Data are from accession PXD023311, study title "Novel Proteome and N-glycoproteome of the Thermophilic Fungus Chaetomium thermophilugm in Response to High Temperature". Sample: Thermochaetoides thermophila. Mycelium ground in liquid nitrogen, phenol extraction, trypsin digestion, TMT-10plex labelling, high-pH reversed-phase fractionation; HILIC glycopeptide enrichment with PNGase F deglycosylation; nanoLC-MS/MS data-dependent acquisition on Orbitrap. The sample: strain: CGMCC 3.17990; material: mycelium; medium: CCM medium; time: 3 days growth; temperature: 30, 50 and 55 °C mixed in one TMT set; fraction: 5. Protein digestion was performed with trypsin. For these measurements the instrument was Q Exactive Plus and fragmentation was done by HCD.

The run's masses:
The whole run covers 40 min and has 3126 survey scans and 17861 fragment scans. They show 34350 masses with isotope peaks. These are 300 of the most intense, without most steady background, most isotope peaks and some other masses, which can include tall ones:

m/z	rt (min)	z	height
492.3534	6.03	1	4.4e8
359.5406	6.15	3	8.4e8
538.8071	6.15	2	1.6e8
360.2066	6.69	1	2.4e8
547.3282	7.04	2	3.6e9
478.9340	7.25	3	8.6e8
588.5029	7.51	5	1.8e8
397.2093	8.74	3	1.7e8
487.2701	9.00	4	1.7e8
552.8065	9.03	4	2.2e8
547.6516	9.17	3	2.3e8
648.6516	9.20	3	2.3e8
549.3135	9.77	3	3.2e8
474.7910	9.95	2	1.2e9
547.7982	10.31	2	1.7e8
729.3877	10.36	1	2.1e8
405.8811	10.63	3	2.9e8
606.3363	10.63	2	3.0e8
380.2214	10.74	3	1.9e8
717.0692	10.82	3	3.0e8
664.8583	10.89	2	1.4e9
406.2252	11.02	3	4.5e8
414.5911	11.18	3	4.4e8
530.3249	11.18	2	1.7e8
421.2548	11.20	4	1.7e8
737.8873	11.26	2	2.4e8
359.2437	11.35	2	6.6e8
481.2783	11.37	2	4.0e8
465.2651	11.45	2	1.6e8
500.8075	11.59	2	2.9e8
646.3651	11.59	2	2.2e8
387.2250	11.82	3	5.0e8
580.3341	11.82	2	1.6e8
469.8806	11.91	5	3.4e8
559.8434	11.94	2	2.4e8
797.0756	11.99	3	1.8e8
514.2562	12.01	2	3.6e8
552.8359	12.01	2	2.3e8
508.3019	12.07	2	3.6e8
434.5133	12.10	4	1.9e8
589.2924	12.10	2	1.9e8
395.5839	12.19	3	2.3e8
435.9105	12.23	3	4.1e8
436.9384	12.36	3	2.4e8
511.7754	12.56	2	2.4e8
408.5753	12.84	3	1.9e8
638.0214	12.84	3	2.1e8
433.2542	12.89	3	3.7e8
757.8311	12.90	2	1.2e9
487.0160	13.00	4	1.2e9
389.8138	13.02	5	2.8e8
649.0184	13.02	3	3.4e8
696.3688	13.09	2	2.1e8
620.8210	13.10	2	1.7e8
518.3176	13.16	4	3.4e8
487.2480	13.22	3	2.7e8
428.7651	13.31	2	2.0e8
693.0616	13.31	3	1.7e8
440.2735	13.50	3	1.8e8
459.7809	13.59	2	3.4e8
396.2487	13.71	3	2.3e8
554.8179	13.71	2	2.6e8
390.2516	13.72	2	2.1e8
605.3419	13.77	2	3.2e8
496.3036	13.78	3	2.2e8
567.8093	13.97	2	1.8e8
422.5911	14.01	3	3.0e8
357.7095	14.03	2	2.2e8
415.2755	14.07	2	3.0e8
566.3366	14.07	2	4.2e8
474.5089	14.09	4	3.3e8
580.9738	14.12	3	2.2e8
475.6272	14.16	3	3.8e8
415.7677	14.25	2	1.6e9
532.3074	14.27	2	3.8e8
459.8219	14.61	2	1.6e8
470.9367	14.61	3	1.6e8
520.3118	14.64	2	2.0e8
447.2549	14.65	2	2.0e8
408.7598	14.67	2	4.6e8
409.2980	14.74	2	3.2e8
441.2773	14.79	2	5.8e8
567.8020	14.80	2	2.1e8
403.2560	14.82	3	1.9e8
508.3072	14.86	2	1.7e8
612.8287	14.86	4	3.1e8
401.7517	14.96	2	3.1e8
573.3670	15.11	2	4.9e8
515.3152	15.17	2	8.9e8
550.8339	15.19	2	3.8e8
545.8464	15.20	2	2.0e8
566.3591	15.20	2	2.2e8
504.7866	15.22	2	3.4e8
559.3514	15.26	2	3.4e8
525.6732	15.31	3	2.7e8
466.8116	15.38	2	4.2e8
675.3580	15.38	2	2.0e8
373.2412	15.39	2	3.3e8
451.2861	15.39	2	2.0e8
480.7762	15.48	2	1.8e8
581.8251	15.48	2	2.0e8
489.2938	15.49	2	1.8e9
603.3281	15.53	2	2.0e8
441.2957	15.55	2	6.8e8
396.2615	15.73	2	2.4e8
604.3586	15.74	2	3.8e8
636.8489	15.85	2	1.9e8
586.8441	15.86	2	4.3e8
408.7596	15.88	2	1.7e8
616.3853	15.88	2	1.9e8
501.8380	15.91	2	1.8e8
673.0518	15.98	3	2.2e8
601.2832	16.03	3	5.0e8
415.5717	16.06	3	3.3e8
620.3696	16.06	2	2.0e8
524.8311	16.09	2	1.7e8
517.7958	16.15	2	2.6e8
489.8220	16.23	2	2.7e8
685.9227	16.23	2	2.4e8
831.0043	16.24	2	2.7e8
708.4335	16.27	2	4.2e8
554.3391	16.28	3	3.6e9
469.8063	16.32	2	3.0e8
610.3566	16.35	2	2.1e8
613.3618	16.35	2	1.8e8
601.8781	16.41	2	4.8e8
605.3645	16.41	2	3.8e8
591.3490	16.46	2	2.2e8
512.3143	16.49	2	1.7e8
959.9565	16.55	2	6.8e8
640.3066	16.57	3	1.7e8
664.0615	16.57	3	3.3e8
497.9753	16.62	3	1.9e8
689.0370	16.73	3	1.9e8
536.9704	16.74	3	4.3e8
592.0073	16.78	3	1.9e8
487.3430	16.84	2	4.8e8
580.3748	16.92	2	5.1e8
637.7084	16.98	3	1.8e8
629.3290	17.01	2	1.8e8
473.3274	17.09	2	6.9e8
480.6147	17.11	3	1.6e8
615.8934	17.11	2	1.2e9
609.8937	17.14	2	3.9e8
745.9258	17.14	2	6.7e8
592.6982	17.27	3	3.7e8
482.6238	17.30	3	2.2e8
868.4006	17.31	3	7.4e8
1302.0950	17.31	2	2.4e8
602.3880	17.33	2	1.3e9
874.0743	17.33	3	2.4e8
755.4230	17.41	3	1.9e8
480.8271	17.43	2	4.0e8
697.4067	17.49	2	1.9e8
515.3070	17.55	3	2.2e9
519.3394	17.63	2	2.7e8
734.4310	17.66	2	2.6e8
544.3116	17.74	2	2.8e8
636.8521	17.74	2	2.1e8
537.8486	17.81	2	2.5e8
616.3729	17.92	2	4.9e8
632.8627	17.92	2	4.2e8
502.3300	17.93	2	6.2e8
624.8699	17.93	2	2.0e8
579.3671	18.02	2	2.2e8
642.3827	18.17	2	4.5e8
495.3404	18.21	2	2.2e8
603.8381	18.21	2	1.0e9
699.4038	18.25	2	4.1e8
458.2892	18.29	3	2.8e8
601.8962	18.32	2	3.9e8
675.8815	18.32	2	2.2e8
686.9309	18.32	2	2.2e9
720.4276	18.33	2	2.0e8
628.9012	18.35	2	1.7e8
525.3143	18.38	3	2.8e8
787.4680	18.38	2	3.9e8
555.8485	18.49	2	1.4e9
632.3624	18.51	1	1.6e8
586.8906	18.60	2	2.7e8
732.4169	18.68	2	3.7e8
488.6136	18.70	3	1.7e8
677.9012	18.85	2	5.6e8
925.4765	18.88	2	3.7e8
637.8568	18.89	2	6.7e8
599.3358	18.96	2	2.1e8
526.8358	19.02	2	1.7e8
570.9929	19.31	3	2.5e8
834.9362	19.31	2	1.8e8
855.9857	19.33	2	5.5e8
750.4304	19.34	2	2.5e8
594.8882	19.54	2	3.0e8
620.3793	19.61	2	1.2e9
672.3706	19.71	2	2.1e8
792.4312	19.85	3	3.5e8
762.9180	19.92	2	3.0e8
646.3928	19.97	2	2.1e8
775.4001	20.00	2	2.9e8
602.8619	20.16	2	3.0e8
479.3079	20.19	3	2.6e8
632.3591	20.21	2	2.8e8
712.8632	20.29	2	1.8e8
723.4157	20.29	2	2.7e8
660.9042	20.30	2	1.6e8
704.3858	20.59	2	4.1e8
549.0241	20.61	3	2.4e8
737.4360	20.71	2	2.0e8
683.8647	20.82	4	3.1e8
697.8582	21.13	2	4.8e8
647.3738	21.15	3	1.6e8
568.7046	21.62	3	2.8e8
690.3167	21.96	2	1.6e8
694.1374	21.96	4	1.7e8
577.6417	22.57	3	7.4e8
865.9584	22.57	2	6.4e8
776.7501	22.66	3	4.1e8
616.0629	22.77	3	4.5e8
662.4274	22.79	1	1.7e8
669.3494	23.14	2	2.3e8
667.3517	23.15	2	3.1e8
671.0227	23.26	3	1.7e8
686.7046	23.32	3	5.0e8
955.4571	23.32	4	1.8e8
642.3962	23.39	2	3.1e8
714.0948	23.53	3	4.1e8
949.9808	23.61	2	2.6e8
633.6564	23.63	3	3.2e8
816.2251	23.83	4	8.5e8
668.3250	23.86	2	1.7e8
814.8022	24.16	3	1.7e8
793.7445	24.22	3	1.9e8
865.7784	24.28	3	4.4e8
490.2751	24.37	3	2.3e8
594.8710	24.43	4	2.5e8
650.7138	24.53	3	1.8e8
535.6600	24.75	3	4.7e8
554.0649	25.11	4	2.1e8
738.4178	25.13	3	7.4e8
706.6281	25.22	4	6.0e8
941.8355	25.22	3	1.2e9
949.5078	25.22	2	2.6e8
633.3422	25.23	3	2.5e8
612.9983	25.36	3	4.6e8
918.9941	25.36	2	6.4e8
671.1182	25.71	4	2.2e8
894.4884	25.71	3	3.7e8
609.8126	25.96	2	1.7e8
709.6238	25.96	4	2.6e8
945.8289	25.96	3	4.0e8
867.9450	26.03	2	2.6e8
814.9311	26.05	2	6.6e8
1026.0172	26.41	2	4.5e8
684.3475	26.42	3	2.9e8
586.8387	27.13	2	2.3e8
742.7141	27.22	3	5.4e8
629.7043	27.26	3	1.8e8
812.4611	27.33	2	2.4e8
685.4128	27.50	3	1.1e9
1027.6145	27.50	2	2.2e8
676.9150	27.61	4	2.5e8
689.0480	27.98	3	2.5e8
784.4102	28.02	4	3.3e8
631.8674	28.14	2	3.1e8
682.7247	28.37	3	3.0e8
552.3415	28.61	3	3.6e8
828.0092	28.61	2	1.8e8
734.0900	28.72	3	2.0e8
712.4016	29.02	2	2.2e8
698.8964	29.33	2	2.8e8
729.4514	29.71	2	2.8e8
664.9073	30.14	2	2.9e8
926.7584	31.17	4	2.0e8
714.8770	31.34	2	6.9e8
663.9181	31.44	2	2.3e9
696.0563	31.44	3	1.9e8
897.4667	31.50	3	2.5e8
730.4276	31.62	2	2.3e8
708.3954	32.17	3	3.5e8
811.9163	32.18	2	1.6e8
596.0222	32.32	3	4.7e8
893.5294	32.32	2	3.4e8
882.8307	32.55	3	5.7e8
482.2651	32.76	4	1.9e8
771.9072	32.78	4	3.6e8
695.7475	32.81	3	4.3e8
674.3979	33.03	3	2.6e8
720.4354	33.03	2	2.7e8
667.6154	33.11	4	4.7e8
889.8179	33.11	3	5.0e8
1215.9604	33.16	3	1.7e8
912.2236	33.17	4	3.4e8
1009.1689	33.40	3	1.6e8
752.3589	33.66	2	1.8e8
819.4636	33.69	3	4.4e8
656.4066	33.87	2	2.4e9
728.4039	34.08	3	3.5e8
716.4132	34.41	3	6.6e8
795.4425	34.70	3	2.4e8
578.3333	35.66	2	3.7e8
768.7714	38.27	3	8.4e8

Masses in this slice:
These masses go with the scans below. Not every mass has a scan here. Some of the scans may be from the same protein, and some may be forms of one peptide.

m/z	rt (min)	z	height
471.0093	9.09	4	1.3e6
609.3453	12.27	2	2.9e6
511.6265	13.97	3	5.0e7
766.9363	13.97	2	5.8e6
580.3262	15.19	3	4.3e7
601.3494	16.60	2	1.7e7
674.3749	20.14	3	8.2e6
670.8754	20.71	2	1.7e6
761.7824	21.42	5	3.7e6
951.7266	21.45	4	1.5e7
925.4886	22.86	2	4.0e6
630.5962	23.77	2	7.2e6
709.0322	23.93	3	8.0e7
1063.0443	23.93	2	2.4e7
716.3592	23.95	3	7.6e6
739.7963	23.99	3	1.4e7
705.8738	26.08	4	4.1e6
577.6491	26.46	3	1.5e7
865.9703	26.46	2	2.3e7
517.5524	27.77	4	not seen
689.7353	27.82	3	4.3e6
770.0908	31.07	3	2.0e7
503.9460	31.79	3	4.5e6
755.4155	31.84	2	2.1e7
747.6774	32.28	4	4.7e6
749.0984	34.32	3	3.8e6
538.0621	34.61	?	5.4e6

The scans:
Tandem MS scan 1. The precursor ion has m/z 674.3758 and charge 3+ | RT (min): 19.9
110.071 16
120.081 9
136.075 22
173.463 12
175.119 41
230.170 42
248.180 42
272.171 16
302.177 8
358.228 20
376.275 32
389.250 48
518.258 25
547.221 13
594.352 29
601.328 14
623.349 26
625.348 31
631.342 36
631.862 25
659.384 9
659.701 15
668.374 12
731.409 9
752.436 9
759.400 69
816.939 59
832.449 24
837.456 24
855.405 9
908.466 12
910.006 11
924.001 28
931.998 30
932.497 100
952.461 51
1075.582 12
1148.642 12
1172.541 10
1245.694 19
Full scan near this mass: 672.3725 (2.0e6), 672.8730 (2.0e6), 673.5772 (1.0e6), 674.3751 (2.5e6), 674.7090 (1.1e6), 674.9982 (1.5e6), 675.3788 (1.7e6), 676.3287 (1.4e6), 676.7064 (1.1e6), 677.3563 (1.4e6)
Fragment ions: 759.400 = b4, 816.939 = b12(2+), 389.250 = y3, 230.170 = cleaved tag, 175.119 = y1, 631.342 = b3, 924.001 = b14(2+), 623.349 = y11-17(2+), 518.258 = b2, 631.862 = y11(2+), 837.456 = y7-17, 832.449 = y14(2+), 358.228 = b1, 1245.694 = y11-17, 601.328 = y5, 1148.642 = y10-17, 668.374 = parent-18(3+), 731.409 = a4, 752.436 = y13(2+)
Ranking:
1. [TMT6plex]-QC[Carbamidomethyl]IQPPTLPRPDLTR (almost certain, 99%)
Protein: GST N-terminal domain-containing protein (CTHT_0051910, G0SDI5, Chaetomium thermophilum)
Probable co-eluting peptide: [TMT6plex]-SPPNPEGYPAQYNFGR (3+, m/z 675.00): 625.348 = b4, 855.405 = y7, 908.466 = b7, 952.461 = y8, 1172.541 = y10

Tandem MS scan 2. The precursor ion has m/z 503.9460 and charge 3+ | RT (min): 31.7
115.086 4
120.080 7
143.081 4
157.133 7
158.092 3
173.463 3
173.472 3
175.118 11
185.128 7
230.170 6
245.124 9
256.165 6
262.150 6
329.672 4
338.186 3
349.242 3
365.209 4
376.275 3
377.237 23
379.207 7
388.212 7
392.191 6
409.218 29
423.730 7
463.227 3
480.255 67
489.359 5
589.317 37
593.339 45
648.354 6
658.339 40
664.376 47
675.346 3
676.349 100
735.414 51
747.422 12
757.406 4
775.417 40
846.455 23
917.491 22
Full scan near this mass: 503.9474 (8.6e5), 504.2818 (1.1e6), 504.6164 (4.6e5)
Fragment ions: 676.349 = b4, 480.255 = y4, 735.414 = y7, 664.376 = y6, 593.339 = y5, 658.339 = b4-18, 775.417 = b5, 589.317 = b3, 409.218 = y3, 846.455 = b6, 377.237 = b1, 917.491 = b7, 747.422 = a5, 175.118 = y1, 245.124 = y2-17, 157.133 = internal-AL-28, 120.080 = Imm-F, 185.128 = internal-AL, 648.354 = a4, 256.165 = internal-AAL, 262.150 = y2, 392.191 = y3-17, 230.170 = cleaved tag, 757.406 = b5-18, 115.086 = internal-AA-28, 143.081 = internal-AA, 349.242 = a1, 463.227 = y4-17, 158.092 = y1-17
Ranking:
1. [TMT6plex]-FPDSVAALAFSR (almost certain, 99%)
Protein: Uncharacterized protein (CTHT_0034550, G0S6D7, Chaetomium thermophilum)

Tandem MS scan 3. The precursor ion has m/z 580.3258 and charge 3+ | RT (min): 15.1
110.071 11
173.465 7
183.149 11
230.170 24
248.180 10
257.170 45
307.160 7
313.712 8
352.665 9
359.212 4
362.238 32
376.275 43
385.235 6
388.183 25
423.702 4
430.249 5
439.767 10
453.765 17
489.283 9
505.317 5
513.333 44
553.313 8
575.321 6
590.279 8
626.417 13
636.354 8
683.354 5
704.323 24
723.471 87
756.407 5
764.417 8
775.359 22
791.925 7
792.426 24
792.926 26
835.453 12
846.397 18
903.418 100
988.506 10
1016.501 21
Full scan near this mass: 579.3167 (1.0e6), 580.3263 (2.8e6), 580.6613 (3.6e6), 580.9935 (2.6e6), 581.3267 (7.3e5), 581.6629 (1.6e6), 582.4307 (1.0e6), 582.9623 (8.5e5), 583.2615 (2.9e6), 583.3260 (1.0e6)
Fragment ions: 903.418 = b7, 723.471 = y4, 257.170 = y2(2+), 513.333 = y2, 376.275 = y1, 362.238 = y4(2+), 230.170 = cleaved tag, 704.323 = b4, 775.359 = b5, 1016.501 = b8, 846.397 = b6, 626.417 = y3, 110.071 = Imm-H, 988.506 = a8, 590.279 = b3, 313.712 = y3(2+), 430.249 = b2, 359.212 = b1
Ranking:
1. [TMT6plex]-EAC[Carbamidomethyl]NAAGIPLHK[TMT6plex] (almost certain, 99%)
Protein: leucine--tRNA ligase (CTHT_0015400, G0S1Z5, Chaetomium thermophilum)

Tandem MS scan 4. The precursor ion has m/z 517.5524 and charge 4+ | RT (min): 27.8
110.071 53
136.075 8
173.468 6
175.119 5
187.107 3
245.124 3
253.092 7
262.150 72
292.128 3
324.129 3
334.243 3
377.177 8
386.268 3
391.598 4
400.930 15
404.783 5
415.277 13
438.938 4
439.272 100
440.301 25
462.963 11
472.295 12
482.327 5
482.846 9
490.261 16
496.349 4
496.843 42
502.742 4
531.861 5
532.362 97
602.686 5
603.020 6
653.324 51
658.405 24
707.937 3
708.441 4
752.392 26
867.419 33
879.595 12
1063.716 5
Fragment ions: 439.272 = b10(3+), 532.362 = b8(2+), 262.150 = y2, 110.071 = Imm-H, 653.324 = y5, 496.843 = b7(2+), 867.419 = y7, 752.392 = y6, 440.301 = b6(2+), 658.405 = b10(2+), 490.261 = y4, 400.930 = b9(3+), 879.595 = b6, 472.295 = b11(3+), 377.177 = y3, 136.075 = Imm-Y, 253.092 = internal-HD, 603.020 = b14(3+)+i, 175.119 = y1, 482.327 = b2-17, 1063.716 = b8, 404.783 = b5(2+), 602.686 = b14(3+), 502.742 = y8(2+), 708.441 = b11(2+)+i, 245.124 = y2-17, 324.129 = internal-AHD, 386.268 = b1, 707.937 = b11(2+)
Ranking:
1. [TMT6plex]-RIPVLAIAHDVYLDSR (almost certain, 99%)
Protein: GST N-terminal domain-containing protein (CTHT_0051910, G0SDI5, Chaetomium thermophilum)

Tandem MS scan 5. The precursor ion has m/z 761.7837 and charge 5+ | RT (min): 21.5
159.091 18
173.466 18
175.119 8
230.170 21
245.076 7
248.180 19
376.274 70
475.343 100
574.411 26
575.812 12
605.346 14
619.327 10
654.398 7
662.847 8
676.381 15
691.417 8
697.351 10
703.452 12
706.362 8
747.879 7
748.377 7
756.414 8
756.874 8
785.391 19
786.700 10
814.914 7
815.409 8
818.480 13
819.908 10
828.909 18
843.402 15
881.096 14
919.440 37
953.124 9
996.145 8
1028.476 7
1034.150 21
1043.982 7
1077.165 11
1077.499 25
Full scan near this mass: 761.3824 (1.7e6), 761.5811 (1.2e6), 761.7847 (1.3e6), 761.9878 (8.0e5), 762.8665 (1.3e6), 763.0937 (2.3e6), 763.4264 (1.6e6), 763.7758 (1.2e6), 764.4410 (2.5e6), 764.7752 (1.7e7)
Fragment ions: 475.343 = y2, 376.274 = y1, 919.440 = b21(3+), 574.411 = y3, 1077.499 = b25(3+)+i, 1034.150 = b24(3+), 230.170 = cleaved tag, 785.391 = b11(2+), 828.909 = b12(2+), 159.091 = Imm-W, 843.402 = b19(3+), 881.096 = b20(3+), 818.480 = y5, 703.452 = y4, 575.812 = b6(2+), 1077.165 = b25(3+), 619.327 = b7(2+), 786.700 = b17(3+), 819.908 = b12-18(2+), 697.351 = b9-18(2+), 953.124 = b22(3+), 706.362 = b9(2+), 662.847 = b8(2+), 748.377 = b10-18(2+)+i, 1043.982 = b15(2+), 747.879 = b10-18(2+), 245.076 = internal-ED
Ranking:
1. [TMT6plex]-SK[TMT6plex]SEMESSSTGSWEDDRLGIDTQDEVVK[TMT6plex] with an M+2 precursor (almost certain, 98%)
Protein: GST N-terminal domain-containing protein (CTHT_0051910, G0SDI5, Chaetomium thermophilum)

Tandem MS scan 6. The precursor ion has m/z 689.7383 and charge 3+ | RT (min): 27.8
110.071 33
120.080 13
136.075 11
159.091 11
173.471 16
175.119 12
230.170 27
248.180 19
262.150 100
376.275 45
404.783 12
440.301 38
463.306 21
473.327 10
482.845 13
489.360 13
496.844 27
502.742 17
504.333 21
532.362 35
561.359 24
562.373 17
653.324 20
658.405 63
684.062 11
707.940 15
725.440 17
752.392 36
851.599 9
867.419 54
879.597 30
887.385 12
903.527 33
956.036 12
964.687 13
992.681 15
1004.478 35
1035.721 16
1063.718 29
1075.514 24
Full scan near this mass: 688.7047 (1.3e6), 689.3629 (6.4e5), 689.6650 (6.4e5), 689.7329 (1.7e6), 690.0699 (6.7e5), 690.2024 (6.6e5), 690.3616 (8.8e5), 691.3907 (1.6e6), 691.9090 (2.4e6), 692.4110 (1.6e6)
Same neutral mass as scan 4, in a different charge state and at about the same time. The peaks in common include that scan's b10(2+), b11(2+), y1, y2, y5, y6, y7 and y8(2+).
Fragment ions: 262.150 = y2, 658.405 = b10(2+), 867.419 = y7, 440.301 = b6(2+), 752.392 = y6, 532.362 = b8(2+), 1004.478 = y8, 903.527 = b14(2+), 110.071 = Imm-H, 879.597 = b6, 1063.718 = b8, 230.170 = cleaved tag, 496.844 = b7(2+), 1075.514 = y9, 653.324 = y5, 502.742 = y8(2+), 1035.721 = a8, 992.681 = b7, 707.940 = b11(2+), 964.687 = a7, 404.783 = b5(2+), 175.119 = y1, 684.062 = parent-17(3+), 136.075 = Imm-Y, 851.599 = a6
Ranking:
1. [TMT6plex]-RIPVLAIAHDVYLDSR (highly likely, 90%)
Protein: GST N-terminal domain-containing protein (CTHT_0051910, G0SDI5, Chaetomium thermophilum)

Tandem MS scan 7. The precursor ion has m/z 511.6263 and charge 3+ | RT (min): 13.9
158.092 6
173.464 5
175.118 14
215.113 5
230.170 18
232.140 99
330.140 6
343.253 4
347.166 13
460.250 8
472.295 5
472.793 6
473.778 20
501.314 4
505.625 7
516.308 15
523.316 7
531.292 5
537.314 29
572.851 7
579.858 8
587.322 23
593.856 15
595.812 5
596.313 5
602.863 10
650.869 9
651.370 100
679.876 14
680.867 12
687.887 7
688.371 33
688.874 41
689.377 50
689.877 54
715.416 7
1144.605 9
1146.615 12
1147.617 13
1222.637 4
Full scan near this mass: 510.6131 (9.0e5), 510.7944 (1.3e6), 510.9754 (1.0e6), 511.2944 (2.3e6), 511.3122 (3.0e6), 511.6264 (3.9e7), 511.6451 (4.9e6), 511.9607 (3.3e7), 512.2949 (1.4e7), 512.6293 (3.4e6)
Fragment ions: 651.370 = b7(2+), 232.140 = y2, 537.314 = b5(2+), 587.322 = b3, 473.778 = y6(2+), 230.170 = cleaved tag, 593.856 = b6(2+), 679.876 = b8(2+), 175.118 = y1, 347.166 = y3, 460.250 = y4, 505.625 = parent-18(3+), 715.416 = internal-DK[TMT6plex]EL, 472.793 = b4(2+), 158.092 = y1-17, 330.140 = y3-17, 596.313 = y8(2+)+i, 531.292 = y7(2+), 595.812 = y8(2+), 472.295 = b2, 215.113 = y2-17, 343.253 = b1
Ranking:
1. [TMT6plex]-IEDK[TMT6plex]ELN[Deamidated]GR (almost certain, 99%)
Protein: leucine--tRNA ligase (CTHT_0015400, G0S1Z5, Chaetomium thermophilum)

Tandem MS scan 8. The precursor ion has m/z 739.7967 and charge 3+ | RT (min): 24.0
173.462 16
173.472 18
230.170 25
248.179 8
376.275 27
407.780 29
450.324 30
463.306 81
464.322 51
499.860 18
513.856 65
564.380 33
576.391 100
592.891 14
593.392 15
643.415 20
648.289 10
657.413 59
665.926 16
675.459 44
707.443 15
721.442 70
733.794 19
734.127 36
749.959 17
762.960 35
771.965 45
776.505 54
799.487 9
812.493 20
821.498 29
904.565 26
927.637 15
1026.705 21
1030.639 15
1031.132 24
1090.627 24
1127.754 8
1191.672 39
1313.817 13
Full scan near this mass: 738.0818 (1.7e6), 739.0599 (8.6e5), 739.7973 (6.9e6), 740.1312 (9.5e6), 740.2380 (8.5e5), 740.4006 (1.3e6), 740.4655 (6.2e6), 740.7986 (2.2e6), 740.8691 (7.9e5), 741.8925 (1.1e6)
Fragment ions: 576.391 = y3, 463.306 = y2, 721.442 = b9(2+), 513.856 = b5(2+), 657.413 = b8(2+), 776.505 = y5, 464.322 = b4(2+), 771.965 = b10(2+), 675.459 = y4, 1191.672 = y9, 734.127 = parent-17(3+), 762.960 = b10-18(2+), 564.380 = b6(2+), 821.498 = b11(2+), 407.780 = b3(2+), 376.275 = y1, 904.565 = y6, 230.170 = cleaved tag, 1090.627 = y8, 1026.705 = b5, 812.493 = b11-18(2+), 733.794 = parent-18(3+), 593.392 = b7(2+)+i, 927.637 = b4, 592.891 = b7(2+), 1313.817 = b8, 1127.754 = b6
Ranking:
1. [TMT6plex]-K[TMT6plex]LNLVTGEQTVLSK[TMT6plex] (almost certain, 99%)
Protein: Uncharacterized protein (CTHT_0034550, G0S6D7, Chaetomium thermophilum)

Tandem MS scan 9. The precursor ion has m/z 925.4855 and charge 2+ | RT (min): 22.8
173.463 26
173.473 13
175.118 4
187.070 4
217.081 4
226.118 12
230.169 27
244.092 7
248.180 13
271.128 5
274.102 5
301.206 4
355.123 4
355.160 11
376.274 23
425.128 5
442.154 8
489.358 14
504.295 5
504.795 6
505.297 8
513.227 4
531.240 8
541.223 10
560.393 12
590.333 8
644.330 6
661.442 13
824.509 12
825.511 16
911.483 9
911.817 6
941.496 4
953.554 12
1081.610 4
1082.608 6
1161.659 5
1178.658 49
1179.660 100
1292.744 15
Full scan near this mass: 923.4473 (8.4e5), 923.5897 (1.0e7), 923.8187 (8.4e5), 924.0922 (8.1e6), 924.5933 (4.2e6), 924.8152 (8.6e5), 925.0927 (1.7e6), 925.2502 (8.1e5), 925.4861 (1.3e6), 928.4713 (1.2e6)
Fragment ions: 1178.658 = y8, 230.169 = cleaved tag, 376.274 = y1, 489.358 = y2, 661.442 = y4, 824.509 = y5, 560.393 = y3, 953.554 = y6, 355.160 = internal-PQE, 541.223 = b6-18, 442.154 = b5-18, 244.092 = internal-GEG, 274.102 = b3, 217.081 = b2, 1081.610 = y7
Ranking:
1. SEGEGVLPQEYTALK[TMT6plex] (almost certain, 99%)
Protein: leucine--tRNA ligase (CTHT_0015400, G0S1Z5, Chaetomium thermophilum)

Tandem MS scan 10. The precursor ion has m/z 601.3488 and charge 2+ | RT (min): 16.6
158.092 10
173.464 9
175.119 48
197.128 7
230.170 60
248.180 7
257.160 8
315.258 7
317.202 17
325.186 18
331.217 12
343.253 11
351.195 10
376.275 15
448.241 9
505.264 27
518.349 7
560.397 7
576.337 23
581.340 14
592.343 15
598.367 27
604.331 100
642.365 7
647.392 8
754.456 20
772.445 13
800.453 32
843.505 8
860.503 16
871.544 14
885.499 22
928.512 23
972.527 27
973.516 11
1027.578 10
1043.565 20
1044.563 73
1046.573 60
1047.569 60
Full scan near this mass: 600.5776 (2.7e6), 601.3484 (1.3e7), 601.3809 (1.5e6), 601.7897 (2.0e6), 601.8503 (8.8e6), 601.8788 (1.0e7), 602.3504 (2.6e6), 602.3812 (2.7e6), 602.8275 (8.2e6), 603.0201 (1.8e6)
Fragment ions: 604.331 = b4, 230.170 = cleaved tag, 175.119 = y1, 800.453 = b6, 598.367 = y5, 505.264 = b3, 928.512 = b7, 576.337 = a4, 885.499 = y8, 754.456 = y7, 325.186 = internal-PVQ, 317.202 = b1, 592.343 = parent-18(2+), 581.340 = y5-17, 1027.578 = b8, 158.092 = y1-17, 448.241 = b2, 257.160 = y2-17, 197.128 = internal-VP
Ranking:
1. [TMT6plex]-SMGVPVQVR (almost certain, 99%)
Protein: Carboxylic ester hydrolase (CTHT_0002330, G0RZB1, Chaetomium thermophilum)

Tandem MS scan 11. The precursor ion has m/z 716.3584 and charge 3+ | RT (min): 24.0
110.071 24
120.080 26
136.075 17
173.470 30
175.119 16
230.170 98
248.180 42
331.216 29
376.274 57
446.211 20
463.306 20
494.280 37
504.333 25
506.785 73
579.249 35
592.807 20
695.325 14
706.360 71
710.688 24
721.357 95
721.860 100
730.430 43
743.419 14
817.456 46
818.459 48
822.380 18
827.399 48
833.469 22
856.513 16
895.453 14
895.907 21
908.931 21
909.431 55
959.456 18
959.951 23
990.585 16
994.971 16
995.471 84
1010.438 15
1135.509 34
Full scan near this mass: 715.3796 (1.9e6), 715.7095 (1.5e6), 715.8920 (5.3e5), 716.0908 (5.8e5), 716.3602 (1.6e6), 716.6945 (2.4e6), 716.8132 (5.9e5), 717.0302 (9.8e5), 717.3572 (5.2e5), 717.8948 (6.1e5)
Fragment ions: 721.860 = y11(2+)+i, 230.170 = cleaved tag, 721.357 = y11(2+), 706.360 = b4, 376.274 = y1, 827.399 = y13(2+), 730.430 = y4, 494.280 = b2, 331.216 = b1, 120.080 = Imm-F, 504.333 = y2, 710.688 = parent-17(3+), 908.931 = y14(2+), 592.807 = y8(2+), 136.075 = Imm-Y, 990.585 = y6
Ranking:
1. [TMT6plex]-TYPDAGEGDLFPEQK[TMT6plex] + a sodium ion in place of a proton (+21.982 Da) (site open) (highly likely, 90%)
Protein: GST N-terminal domain-containing protein (CTHT_0068990, G0SH75, Chaetomium thermophilum)

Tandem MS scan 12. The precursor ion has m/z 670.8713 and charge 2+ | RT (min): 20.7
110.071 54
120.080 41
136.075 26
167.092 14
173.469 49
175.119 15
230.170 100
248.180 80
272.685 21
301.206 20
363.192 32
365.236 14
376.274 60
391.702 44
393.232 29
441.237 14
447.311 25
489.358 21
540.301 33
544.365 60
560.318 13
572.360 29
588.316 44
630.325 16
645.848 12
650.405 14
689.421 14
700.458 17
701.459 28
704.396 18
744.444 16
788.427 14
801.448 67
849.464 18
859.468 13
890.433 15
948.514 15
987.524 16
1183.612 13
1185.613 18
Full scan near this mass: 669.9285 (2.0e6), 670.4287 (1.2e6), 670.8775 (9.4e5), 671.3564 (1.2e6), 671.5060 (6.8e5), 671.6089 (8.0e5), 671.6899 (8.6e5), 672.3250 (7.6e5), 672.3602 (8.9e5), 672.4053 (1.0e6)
Fragment ions: 230.170 = cleaved tag, 801.448 = y5, 376.274 = y1, 120.080 = Imm-F, 540.301 = b2, 393.232 = b1, 136.075 = Imm-Y, 704.396 = y4, 948.514 = y6, 365.236 = a1
Ranking:
1. [TMT6plex]-YFPPAC[Carbamidomethyl]K[TMT6plex] (more likely than not, 65%)
Protein: leucine--tRNA ligase (CTHT_0015400, G0S1Z5, Chaetomium thermophilum), if the peptide is right

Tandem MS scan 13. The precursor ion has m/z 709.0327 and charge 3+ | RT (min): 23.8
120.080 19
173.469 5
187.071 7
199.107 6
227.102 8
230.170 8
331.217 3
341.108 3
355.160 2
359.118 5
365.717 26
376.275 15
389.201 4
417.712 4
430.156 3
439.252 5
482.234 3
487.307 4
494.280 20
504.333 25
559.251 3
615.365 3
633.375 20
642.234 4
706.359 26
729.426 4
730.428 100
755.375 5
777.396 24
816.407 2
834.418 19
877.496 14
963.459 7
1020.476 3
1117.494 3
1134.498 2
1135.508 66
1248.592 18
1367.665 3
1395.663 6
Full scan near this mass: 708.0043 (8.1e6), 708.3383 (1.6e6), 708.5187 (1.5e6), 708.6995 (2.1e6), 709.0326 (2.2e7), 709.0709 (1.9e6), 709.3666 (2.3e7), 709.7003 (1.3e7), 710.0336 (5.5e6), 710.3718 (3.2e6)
Relative to scan 11, the neutral mass is about 21.98 Da lighter. Recurring here: scan 11's b1, b2, b4, y1, y2 and y4. Moved by the same mass, divided by the ion's charge: scan 11's y13(2+) to 816.407.
Fragment ions: 730.428 = y4, 1135.508 = b9, 706.359 = b4, 365.717 = y4(2+), 504.333 = y2, 777.396 = b5, 633.375 = y3, 494.280 = b2, 834.418 = b6, 120.080 = Imm-F, 1248.592 = b10, 376.275 = y1, 877.496 = y5, 227.102 = internal-PE, 230.170 = cleaved tag, 963.459 = b7, 187.071 = internal-DA, 199.107 = internal-PE-28, 1395.663 = b11, 439.252 = y5(2+), 359.118 = internal-GEGD, 487.307 = y2-17, 331.217 = b1, 1367.665 = a11, 615.365 = y3-18, 1117.494 = b9-18, 1020.476 = b8, 816.407 = y13(2+), 355.160 = internal-PEQ
Ranking:
1. [TMT6plex]-TYPDAGEGDLFPEQK[TMT6plex] (almost certain, 99%)
Protein: GST N-terminal domain-containing protein (CTHT_0068990, G0SH75, Chaetomium thermophilum)

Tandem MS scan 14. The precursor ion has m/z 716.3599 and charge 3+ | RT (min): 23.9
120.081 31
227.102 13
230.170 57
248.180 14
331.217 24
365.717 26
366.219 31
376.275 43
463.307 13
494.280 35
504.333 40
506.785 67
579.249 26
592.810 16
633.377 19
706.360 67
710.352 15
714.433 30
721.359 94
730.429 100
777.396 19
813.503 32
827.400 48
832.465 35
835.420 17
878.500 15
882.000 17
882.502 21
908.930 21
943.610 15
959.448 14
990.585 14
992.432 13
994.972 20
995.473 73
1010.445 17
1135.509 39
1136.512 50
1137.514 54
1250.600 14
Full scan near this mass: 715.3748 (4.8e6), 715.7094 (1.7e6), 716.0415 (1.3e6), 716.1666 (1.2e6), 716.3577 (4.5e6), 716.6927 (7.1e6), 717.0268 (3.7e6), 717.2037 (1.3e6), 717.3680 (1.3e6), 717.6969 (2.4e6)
Same precursor as scan 11 and at about the same time. The peaks in common include scan 11's y1, y2, y4, y6, y8(2+), y11(2+), y13(2+) and y14(2+).
Fragment ions: 730.429 = y4, 721.359 = y11(2+), 706.360 = b4, 230.170 = cleaved tag, 827.400 = y13(2+), 376.275 = y1, 504.333 = y2, 494.280 = b2, 120.081 = Imm-F, 365.717 = y4(2+), 331.217 = b1, 908.930 = y14(2+), 633.377 = y3, 777.396 = b5, 592.810 = y8(2+), 710.352 = parent-18(3+), 990.585 = y6, 227.102 = internal-PE
Ranking:
1. [TMT6plex]-TYPDAGEGDLFPEQK[TMT6plex] plus a sodium ion in place of a proton (+21.982 Da), site not determined (highly likely, 90%)
Protein: GST N-terminal domain-containing protein (CTHT_0068990, G0SH75, Chaetomium thermophilum)

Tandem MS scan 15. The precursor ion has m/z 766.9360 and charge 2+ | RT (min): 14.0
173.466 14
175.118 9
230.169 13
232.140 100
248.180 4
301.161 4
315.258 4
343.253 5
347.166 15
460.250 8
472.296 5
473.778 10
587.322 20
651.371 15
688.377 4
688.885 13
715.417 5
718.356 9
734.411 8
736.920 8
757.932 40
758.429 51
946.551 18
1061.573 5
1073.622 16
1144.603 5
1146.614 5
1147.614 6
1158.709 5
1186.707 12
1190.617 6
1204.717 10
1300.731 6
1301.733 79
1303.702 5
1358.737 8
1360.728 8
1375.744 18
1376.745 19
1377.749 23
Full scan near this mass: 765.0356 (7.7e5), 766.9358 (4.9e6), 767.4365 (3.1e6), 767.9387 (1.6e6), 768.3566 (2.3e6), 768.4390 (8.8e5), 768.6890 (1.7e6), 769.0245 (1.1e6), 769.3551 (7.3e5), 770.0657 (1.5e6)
The same neutral mass as scan 7, in a different charge state and at about the same time. Shared peaks include scan 7's b2, b3, b7(2+), y1, y2, y3, y4 and y6(2+).
Fragment ions: 232.140 = y2, 1301.733 = b7, 758.429 = parent-17(2+), 757.932 = parent-18(2+), 587.322 = b3, 946.551 = y6, 1073.622 = b5, 347.166 = y3, 651.371 = b7(2+), 230.169 = cleaved tag, 1186.707 = b6, 473.778 = y6(2+), 175.118 = y1, 460.250 = y4, 1190.617 = y8, 343.253 = b1, 472.296 = b2, 1061.573 = y7, 715.417 = internal-DK[TMT6plex]EL, 1158.709 = a6, 315.258 = a1
Ranking:
1. [TMT6plex]-IEDK[TMT6plex]ELN[Deamidated]GR (almost certain, 99%)
Protein: leucine--tRNA ligase (CTHT_0015400, G0S1Z5, Chaetomium thermophilum)

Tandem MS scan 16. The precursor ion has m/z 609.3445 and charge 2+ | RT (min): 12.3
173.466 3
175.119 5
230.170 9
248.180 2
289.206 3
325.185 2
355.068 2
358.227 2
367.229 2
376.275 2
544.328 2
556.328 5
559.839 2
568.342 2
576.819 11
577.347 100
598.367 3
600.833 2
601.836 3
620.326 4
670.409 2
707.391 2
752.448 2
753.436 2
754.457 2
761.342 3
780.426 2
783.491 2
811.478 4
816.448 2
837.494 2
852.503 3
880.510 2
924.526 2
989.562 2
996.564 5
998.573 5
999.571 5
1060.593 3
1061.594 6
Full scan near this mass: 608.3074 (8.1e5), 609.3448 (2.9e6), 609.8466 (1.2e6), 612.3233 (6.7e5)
Against scan 10, this peptide measures about 15.99 Da heavier. The peaks in common include that scan's y1, y5 and y7. Moved by the same mass: scan 10's b4 to 620.326, b6 to 816.448.
Fragment ions: 577.347 = parent-64(2+), 230.170 = cleaved tag, 175.119 = y1, 556.328 = b4-64, 620.326 = b4, 289.206 = a1, 598.367 = y5, 600.833 = parent-17(2+), 752.448 = b6-64, 754.457 = y7, 837.494 = y8-64, 880.510 = b7-64, 816.448 = b6
Ranking:
1. [TMT6plex]-SM[Oxidation]GVPVQVR (highly likely, 90%)
Protein: Carboxylic ester hydrolase (CTHT_0002330, G0RZB1, Chaetomium thermophilum)

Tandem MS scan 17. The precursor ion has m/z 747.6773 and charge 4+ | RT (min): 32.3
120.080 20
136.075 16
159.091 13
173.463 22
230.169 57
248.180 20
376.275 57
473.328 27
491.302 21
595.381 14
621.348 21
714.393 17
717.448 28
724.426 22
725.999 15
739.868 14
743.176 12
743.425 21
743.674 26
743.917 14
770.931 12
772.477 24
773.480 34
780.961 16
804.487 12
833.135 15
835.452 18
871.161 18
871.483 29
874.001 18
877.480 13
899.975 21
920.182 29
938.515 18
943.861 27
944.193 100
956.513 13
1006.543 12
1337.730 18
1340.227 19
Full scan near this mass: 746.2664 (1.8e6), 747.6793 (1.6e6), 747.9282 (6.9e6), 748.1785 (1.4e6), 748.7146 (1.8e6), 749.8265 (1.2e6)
Fragment ions: 230.169 = cleaved tag, 376.275 = y1, 871.483 = b15(3+), 743.674 = parent-17(4+)+i, 724.426 = y8(2+), 743.425 = parent-17(4+), 899.975 = b10(2+), 491.302 = y2, 621.348 = b6(2+), 120.080 = Imm-F, 871.161 = y15(3+), 835.452 = b9(2+), 938.515 = y11(2+), 874.001 = y10(2+), 714.393 = b7(2+), 780.961 = y9(2+), 136.075 = Imm-Y, 833.135 = b14(3+), 595.381 = y6(2+), 956.513 = b11(2+), 159.091 = Imm-W, 770.931 = b8(2+), 743.176 = parent-18(4+)
Ranking:
1. [TMT6plex]-FYTNK[TMT6plex]EWIEEIIK[TMT6plex]DDK[TMT6plex] (almost certain, 99%)
Protein: leucine--tRNA ligase (CTHT_0015400, G0S1Z5, Chaetomium thermophilum)

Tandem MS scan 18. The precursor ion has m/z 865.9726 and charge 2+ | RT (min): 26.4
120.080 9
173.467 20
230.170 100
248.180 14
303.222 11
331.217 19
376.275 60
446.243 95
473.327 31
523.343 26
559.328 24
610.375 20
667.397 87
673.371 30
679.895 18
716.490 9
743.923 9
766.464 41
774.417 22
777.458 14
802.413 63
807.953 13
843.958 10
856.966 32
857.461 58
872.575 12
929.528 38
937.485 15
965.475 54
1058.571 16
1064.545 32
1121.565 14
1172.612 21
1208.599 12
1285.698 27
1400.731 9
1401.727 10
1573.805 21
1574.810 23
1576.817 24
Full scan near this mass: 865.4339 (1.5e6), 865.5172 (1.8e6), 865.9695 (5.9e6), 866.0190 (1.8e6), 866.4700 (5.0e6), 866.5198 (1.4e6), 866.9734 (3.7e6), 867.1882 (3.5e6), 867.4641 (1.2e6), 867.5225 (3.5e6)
Fragment ions: 230.170 = cleaved tag, 446.243 = b2, 667.397 = y4, 802.413 = b5, 376.275 = y1, 857.461 = parent-17(2+), 965.475 = b6, 766.464 = y5, 929.528 = y6, 1064.545 = b7, 856.966 = parent-18(2+), 673.371 = b4, 1285.698 = y9, 523.343 = y2, 559.328 = b3, 774.417 = a5, 1172.612 = y8, 610.375 = y3, 331.217 = b1, 1058.571 = y7, 937.485 = a6, 1121.565 = b8, 1208.599 = b9, 303.222 = a1, 1401.727 = y10+i, 1400.731 = y10, 120.080 = Imm-F
Ranking:
1. [TMT6plex]-TDLNEYVGSFK[TMT6plex] (almost certain, 99%)
Protein: Arsenite methyltransferase (CTHT_0041800, G0SAC6, Chaetomium thermophilum)

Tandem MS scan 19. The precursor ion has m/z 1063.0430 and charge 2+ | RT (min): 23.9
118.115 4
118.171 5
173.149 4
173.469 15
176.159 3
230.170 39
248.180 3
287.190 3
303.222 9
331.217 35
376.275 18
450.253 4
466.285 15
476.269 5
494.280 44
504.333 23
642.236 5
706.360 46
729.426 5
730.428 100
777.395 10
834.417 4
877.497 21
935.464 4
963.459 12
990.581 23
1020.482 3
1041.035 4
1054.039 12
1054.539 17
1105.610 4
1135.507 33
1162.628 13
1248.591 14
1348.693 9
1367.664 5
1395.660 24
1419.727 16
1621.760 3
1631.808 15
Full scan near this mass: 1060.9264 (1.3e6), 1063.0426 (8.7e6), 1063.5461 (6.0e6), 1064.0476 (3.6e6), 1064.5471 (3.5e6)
The same neutral mass as scan 13, in a different charge state and at about the same time. Recurring here: that scan's b8, b9, b10, b11, y1, y2, y4 and y5.
Fragment ions: 730.428 = y4, 706.360 = b4, 494.280 = b2, 230.170 = cleaved tag, 331.217 = b1, 1135.507 = b9, 1395.660 = b11, 990.581 = y6, 504.333 = y2, 877.497 = y5, 376.275 = y1, 1054.539 = parent-17(2+), 1419.727 = y11, 1631.808 = y13, 466.285 = a2, 1248.591 = b10, 1162.628 = y8, 963.459 = b7, 1054.039 = parent-18(2+), 777.395 = b5, 1348.693 = y10, 303.222 = a1, 476.269 = b2-18, 1367.664 = a11, 834.417 = b6, 1105.610 = y7, 935.464 = a7, 1621.760 = b13, 1020.482 = b8
Ranking:
1. [TMT6plex]-TYPDAGEGDLFPEQK[TMT6plex] (almost certain, 99%)
Protein: GST N-terminal domain-containing protein (CTHT_0068990, G0SH75, Chaetomium thermophilum)

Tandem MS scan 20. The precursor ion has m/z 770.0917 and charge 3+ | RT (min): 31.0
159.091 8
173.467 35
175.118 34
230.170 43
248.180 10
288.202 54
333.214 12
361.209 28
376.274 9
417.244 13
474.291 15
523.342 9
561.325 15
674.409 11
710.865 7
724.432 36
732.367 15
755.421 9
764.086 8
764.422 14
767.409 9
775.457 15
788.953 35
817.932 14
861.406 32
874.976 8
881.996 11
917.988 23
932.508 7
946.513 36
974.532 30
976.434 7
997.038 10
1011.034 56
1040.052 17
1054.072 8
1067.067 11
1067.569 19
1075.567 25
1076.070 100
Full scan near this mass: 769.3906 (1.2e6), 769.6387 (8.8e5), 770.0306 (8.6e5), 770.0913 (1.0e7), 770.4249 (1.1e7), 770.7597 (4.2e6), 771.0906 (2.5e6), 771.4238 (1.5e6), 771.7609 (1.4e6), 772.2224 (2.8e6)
Fragment ions: 1011.034 = b13(2+), 288.202 = y2, 230.170 = cleaved tag, 946.513 = b12(2+), 724.432 = b9(2+), 788.953 = b10(2+), 175.118 = y1, 861.406 = y6, 974.532 = y14(2+), 361.209 = b1, 917.988 = y13(2+), 1067.569 = b14(2+), 732.367 = y5, 561.325 = b3, 474.291 = b2, 775.457 = b5, 764.422 = parent-17(3+), 817.932 = y11(2+), 417.244 = y3, 333.214 = a1, 881.996 = b11(2+), 674.409 = b4, 767.409 = y10(2+), 159.091 = Imm-W, 764.086 = parent-18(3+), 976.434 = y7, 710.865 = y9(2+)
Ranking:
1. [TMT6plex]-MLSITLSK[TMT6plex]DEWEELR (almost certain, 99%)
Protein: GST N-terminal domain-containing protein (CTHT_0068990, G0SH75, Chaetomium thermophilum)

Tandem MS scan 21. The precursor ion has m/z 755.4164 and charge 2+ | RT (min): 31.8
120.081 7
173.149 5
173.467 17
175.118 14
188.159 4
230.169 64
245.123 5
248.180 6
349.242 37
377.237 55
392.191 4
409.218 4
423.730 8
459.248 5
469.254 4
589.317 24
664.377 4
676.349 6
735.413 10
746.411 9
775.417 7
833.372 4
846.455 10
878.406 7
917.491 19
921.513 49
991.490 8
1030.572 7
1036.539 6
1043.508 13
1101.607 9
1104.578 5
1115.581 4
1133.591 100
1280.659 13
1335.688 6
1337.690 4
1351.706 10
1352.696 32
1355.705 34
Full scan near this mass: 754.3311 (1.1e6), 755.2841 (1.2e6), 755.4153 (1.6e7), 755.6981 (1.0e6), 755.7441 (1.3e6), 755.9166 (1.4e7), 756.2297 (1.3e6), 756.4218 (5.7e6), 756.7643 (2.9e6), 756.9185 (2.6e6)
The same neutral mass as scan 2, in a different charge state and at about the same time. The peaks in common include scan 2's b4, b5, b6, b7, y1, y3, y6 and y7.
Fragment ions: 1133.591 = y11, 230.169 = cleaved tag, 377.237 = b1, 921.513 = y9, 349.242 = a1, 589.317 = b3, 917.491 = b7, 175.118 = y1, 735.413 = y7, 846.455 = b6, 746.411 = parent-18(2+), 1101.607 = b9, 775.417 = b5, 1030.572 = b8, 120.081 = Imm-F, 676.349 = b4, 1036.539 = y10, 245.123 = y2-17, 392.191 = y3-17, 664.377 = y6, 1115.581 = y11-18, 409.218 = y3
Ranking:
1. [TMT6plex]-FPDSVAALAFSR (almost certain, 99%)
Protein: Uncharacterized protein (CTHT_0034550, G0S6D7, Chaetomium thermophilum)

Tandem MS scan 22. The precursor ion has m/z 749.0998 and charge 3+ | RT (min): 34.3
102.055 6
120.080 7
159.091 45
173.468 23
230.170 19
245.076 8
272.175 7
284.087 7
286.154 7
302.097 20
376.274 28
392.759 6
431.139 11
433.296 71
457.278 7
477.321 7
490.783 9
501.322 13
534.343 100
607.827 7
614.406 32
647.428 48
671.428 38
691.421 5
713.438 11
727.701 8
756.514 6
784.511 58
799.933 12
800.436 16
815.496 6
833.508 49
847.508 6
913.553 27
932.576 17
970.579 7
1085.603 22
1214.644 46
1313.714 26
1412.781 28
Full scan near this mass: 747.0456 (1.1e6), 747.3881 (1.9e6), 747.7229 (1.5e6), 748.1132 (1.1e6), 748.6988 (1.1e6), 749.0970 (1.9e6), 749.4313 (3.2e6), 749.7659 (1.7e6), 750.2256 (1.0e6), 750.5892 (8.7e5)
Fragment ions: 534.343 = y3, 433.296 = y2, 784.511 = b6, 833.508 = y5, 647.428 = y4, 1214.644 = b10, 159.091 = Imm-W, 671.428 = b5, 614.406 = b4, 376.274 = y1, 1412.781 = b12, 913.553 = b7, 1313.714 = b11, 1085.603 = b9, 302.097 = internal-EGD, 230.170 = cleaved tag, 932.576 = y6, 501.322 = b3, 431.139 = internal-EGDE, 245.076 = internal-DE, 284.087 = internal-EGD-18, 286.154 = internal-VW, 970.579 = b8, 756.514 = a6, 815.496 = y5-18, 102.055 = Imm-E
Ranking:
1. [TMT6plex]-GTLIGIEGDEVVWLTGK[TMT6plex] (almost certain, 99%)
Protein: GST N-terminal domain-containing protein (CTHT_0051910, G0SDI5, Chaetomium thermophilum)

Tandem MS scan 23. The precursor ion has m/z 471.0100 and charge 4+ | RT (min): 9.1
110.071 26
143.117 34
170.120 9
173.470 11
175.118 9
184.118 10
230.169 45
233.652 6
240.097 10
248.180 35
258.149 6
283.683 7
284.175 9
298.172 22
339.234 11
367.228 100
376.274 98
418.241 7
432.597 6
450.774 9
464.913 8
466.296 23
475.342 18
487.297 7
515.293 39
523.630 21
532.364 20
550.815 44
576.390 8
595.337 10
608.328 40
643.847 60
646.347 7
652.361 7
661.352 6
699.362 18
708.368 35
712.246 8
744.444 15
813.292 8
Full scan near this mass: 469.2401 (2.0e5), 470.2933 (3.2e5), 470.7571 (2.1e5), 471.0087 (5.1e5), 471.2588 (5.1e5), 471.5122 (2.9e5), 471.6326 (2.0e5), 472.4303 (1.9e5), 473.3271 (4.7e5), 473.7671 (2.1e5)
Fragment ions: 367.228 = b1, 376.274 = y1, 643.847 = y10(2+), 230.169 = cleaved tag, 550.815 = y8(2+), 608.328 = y9(2+), 515.293 = y7(2+), 708.368 = y11(2+), 110.071 = Imm-H, 466.296 = b2, 298.172 = b3(2+), 532.364 = y3, 699.362 = y11-18(2+), 475.342 = y2, 744.444 = y5, 339.234 = a1, 184.118 = b1(2+), 595.337 = b3, 450.774 = y6(2+), 233.652 = b2(2+)
Ranking:
1. [TMT6plex]-HVEADAERPDGVK[TMT6plex] (almost certain, 99%)
Protein: Phosphomannomutase (CTHT_0053830, G0SBJ8, Chaetomium thermophilum)

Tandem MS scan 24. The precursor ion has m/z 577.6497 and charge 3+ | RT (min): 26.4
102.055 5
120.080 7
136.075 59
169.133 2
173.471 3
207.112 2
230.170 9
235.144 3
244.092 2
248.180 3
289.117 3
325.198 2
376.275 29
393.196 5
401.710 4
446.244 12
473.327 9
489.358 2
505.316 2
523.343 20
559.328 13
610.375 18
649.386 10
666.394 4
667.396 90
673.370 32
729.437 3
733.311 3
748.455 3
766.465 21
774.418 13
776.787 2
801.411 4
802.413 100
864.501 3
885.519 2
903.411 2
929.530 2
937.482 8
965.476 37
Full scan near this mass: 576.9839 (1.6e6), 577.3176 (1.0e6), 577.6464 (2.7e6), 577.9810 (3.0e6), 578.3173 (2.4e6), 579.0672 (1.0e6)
The same neutral mass as scan 18, in a different charge state and at about the same time. Recurring here: scan 18's b5, b6, y1, y2, y3, y4, y5 and y6.
Fragment ions: 802.413 = b5, 667.396 = y4, 136.075 = Imm-Y, 965.476 = b6, 673.370 = b4, 376.275 = y1, 766.465 = y5, 523.343 = y2, 610.375 = y3, 774.418 = a5, 559.328 = b3, 446.244 = b2, 649.386 = y4-18, 230.170 = cleaved tag, 937.482 = a6, 120.080 = Imm-F, 102.055 = Imm-E, 748.455 = y5-18, 325.198 = y4-18(2+), 929.530 = y6, 244.092 = internal-NE
Ranking:
1. [TMT6plex]-TDLNEYVGSFK[TMT6plex] (almost certain, 99%)
Protein: Arsenite methyltransferase (CTHT_0041800, G0SAC6, Chaetomium thermophilum)

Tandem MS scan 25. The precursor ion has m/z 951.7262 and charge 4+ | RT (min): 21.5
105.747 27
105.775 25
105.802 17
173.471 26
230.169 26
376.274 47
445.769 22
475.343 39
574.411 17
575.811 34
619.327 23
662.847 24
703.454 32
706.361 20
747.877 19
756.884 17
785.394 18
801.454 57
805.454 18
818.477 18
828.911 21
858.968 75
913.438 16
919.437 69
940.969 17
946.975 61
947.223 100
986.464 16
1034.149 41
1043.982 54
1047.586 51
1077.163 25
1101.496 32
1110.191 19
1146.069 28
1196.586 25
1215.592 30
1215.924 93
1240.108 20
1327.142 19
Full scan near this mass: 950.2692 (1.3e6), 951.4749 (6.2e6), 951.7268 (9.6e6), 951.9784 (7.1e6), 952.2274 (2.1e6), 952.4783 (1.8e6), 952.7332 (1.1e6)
Fragment ions: 947.223 = parent-17(4+), 858.968 = y13(2+), 919.437 = b21(3+), 946.975 = parent-18(4+), 801.454 = y12(2+), 1043.982 = b15(2+), 1047.586 = y7, 376.274 = y1, 1034.149 = b24(3+), 475.343 = y2, 575.811 = b6(2+), 703.454 = y4, 1101.496 = b16(2+), 1146.069 = y18(2+), 230.169 = cleaved tag, 1196.586 = y19(2+), 1077.163 = b25(3+), 662.847 = b8(2+), 619.327 = b7(2+), 445.769 = b4(2+), 828.911 = b12(2+), 1240.108 = y20(2+), 706.361 = b9(2+), 1110.191 = b26(3+), 1327.142 = y22(2+), 747.877 = b10-18(2+), 785.394 = b11(2+), 818.477 = y5, 574.411 = y3, 756.884 = b10(2+), 913.438 = b13-17(2+), 986.464 = b14(2+)
Ranking:
1. [TMT6plex]-SK[TMT6plex]SEMESSSTGSWEDDRLGIDTQDEVVK[TMT6plex] with an M+1 precursor (almost certain, 99%)
Protein: GST N-terminal domain-containing protein (CTHT_0051910, G0SDI5, Chaetomium thermophilum)

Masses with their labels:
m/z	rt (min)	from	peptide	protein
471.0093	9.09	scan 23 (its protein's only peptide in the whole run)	[TMT6plex]-HVEADAERPDGVK[TMT6plex]	Phosphomannomutase (G0SBJ8) (rests on one peptide)
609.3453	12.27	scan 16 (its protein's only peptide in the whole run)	[TMT6plex]-SM[Oxidation]GVPVQVR	Carboxylic ester hydrolase (G0RZB1) (rests on one peptide)
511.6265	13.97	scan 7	[TMT6plex]-IEDK[TMT6plex]ELN[Deamidated]GR	leucine--tRNA ligase (G0S1Z5)
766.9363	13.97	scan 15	[TMT6plex]-IEDK[TMT6plex]ELN[Deamidated]GR	leucine--tRNA ligase (G0S1Z5)
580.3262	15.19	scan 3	[TMT6plex]-EAC[Carbamidomethyl]NAAGIPLHK[TMT6plex]	leucine--tRNA ligase (G0S1Z5)
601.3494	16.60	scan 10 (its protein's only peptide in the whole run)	[TMT6plex]-SMGVPVQVR	Carboxylic ester hydrolase (G0RZB1) (rests on one peptide)
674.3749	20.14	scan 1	[TMT6plex]-QC[Carbamidomethyl]IQPPTLPRPDLTR	GST N-terminal domain-containing protein (G0SDI5)
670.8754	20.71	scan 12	[TMT6plex]-YFPPAC[Carbamidomethyl]K[TMT6plex] (uncertain)	leucine--tRNA ligase (G0S1Z5), if the peptide is right
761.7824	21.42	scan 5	[TMT6plex]-SK[TMT6plex]SEMESSSTGSWEDDRLGIDTQDEVVK[TMT6plex] with an M+2 precursor	GST N-terminal domain-containing protein (G0SDI5)
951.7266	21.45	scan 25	[TMT6plex]-SK[TMT6plex]SEMESSSTGSWEDDRLGIDTQDEVVK[TMT6plex] with an M+1 precursor	GST N-terminal domain-containing protein (G0SDI5)
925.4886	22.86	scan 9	SEGEGVLPQEYTALK[TMT6plex]	leucine--tRNA ligase (G0S1Z5)
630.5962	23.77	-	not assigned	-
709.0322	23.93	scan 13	[TMT6plex]-TYPDAGEGDLFPEQK[TMT6plex]	GST N-terminal domain-containing protein (G0SH75)
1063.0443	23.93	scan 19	[TMT6plex]-TYPDAGEGDLFPEQK[TMT6plex]	GST N-terminal domain-containing protein (G0SH75)
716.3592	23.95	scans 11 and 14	[TMT6plex]-TYPDAGEGDLFPEQK[TMT6plex] with a sodium ion in place of a proton (+21.982 Da); the site is not settled	GST N-terminal domain-containing protein (G0SH75)
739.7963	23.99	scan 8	[TMT6plex]-K[TMT6plex]LNLVTGEQTVLSK[TMT6plex]	Uncharacterized protein (G0S6D7)
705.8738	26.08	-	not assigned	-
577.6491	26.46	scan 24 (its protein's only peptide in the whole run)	[TMT6plex]-TDLNEYVGSFK[TMT6plex]	Arsenite methyltransferase (G0SAC6) (rests on one peptide)
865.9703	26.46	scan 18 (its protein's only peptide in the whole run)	[TMT6plex]-TDLNEYVGSFK[TMT6plex]	Arsenite methyltransferase (G0SAC6) (rests on one peptide)
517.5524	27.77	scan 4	[TMT6plex]-RIPVLAIAHDVYLDSR	GST N-terminal domain-containing protein (G0SDI5)
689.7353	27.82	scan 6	[TMT6plex]-RIPVLAIAHDVYLDSR	GST N-terminal domain-containing protein (G0SDI5)
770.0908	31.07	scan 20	[TMT6plex]-MLSITLSK[TMT6plex]DEWEELR	GST N-terminal domain-containing protein (G0SH75)
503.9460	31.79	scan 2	[TMT6plex]-FPDSVAALAFSR	Uncharacterized protein (G0S6D7)
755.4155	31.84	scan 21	[TMT6plex]-FPDSVAALAFSR	Uncharacterized protein (G0S6D7)
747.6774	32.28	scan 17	[TMT6plex]-FYTNK[TMT6plex]EWIEEIIK[TMT6plex]DDK[TMT6plex]	leucine--tRNA ligase (G0S1Z5)
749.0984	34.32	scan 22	[TMT6plex]-GTLIGIEGDEVVWLTGK[TMT6plex]	GST N-terminal domain-containing protein (G0SDI5)
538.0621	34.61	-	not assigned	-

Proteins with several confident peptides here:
- Scans 1, 4, 5, 6, 22 and 25: 4 peptides of GST N-terminal domain-containing protein (CTHT_0051910, G0SDI5, Chaetomium thermophilum). These scans cover residues 38-52, 59-74, 307-334 and 359-375 of its 397 residues.
- Scans 2, 8 and 21: 2 peptides of Uncharacterized protein (CTHT_0034550, G0S6D7, Chaetomium thermophilum). These scans cover residues 85-98 and 295-306 of its 350 residues.
- Scans 3, 7, 9, 15 and 17: 4 peptides of leucine--tRNA ligase (CTHT_0015400, G0S1Z5, Chaetomium thermophilum). These scans cover residues 285-299, 804-819, 873-884 and 1008-1016 of its 1121 residues. Scan 12 may belong here too.
- Scans 11, 13, 14, 19 and 20: 2 peptides of GST N-terminal domain-containing protein (CTHT_0068990, G0SH75, Chaetomium thermophilum). These scans cover residues 102-116 and 243-257 of its 278 residues.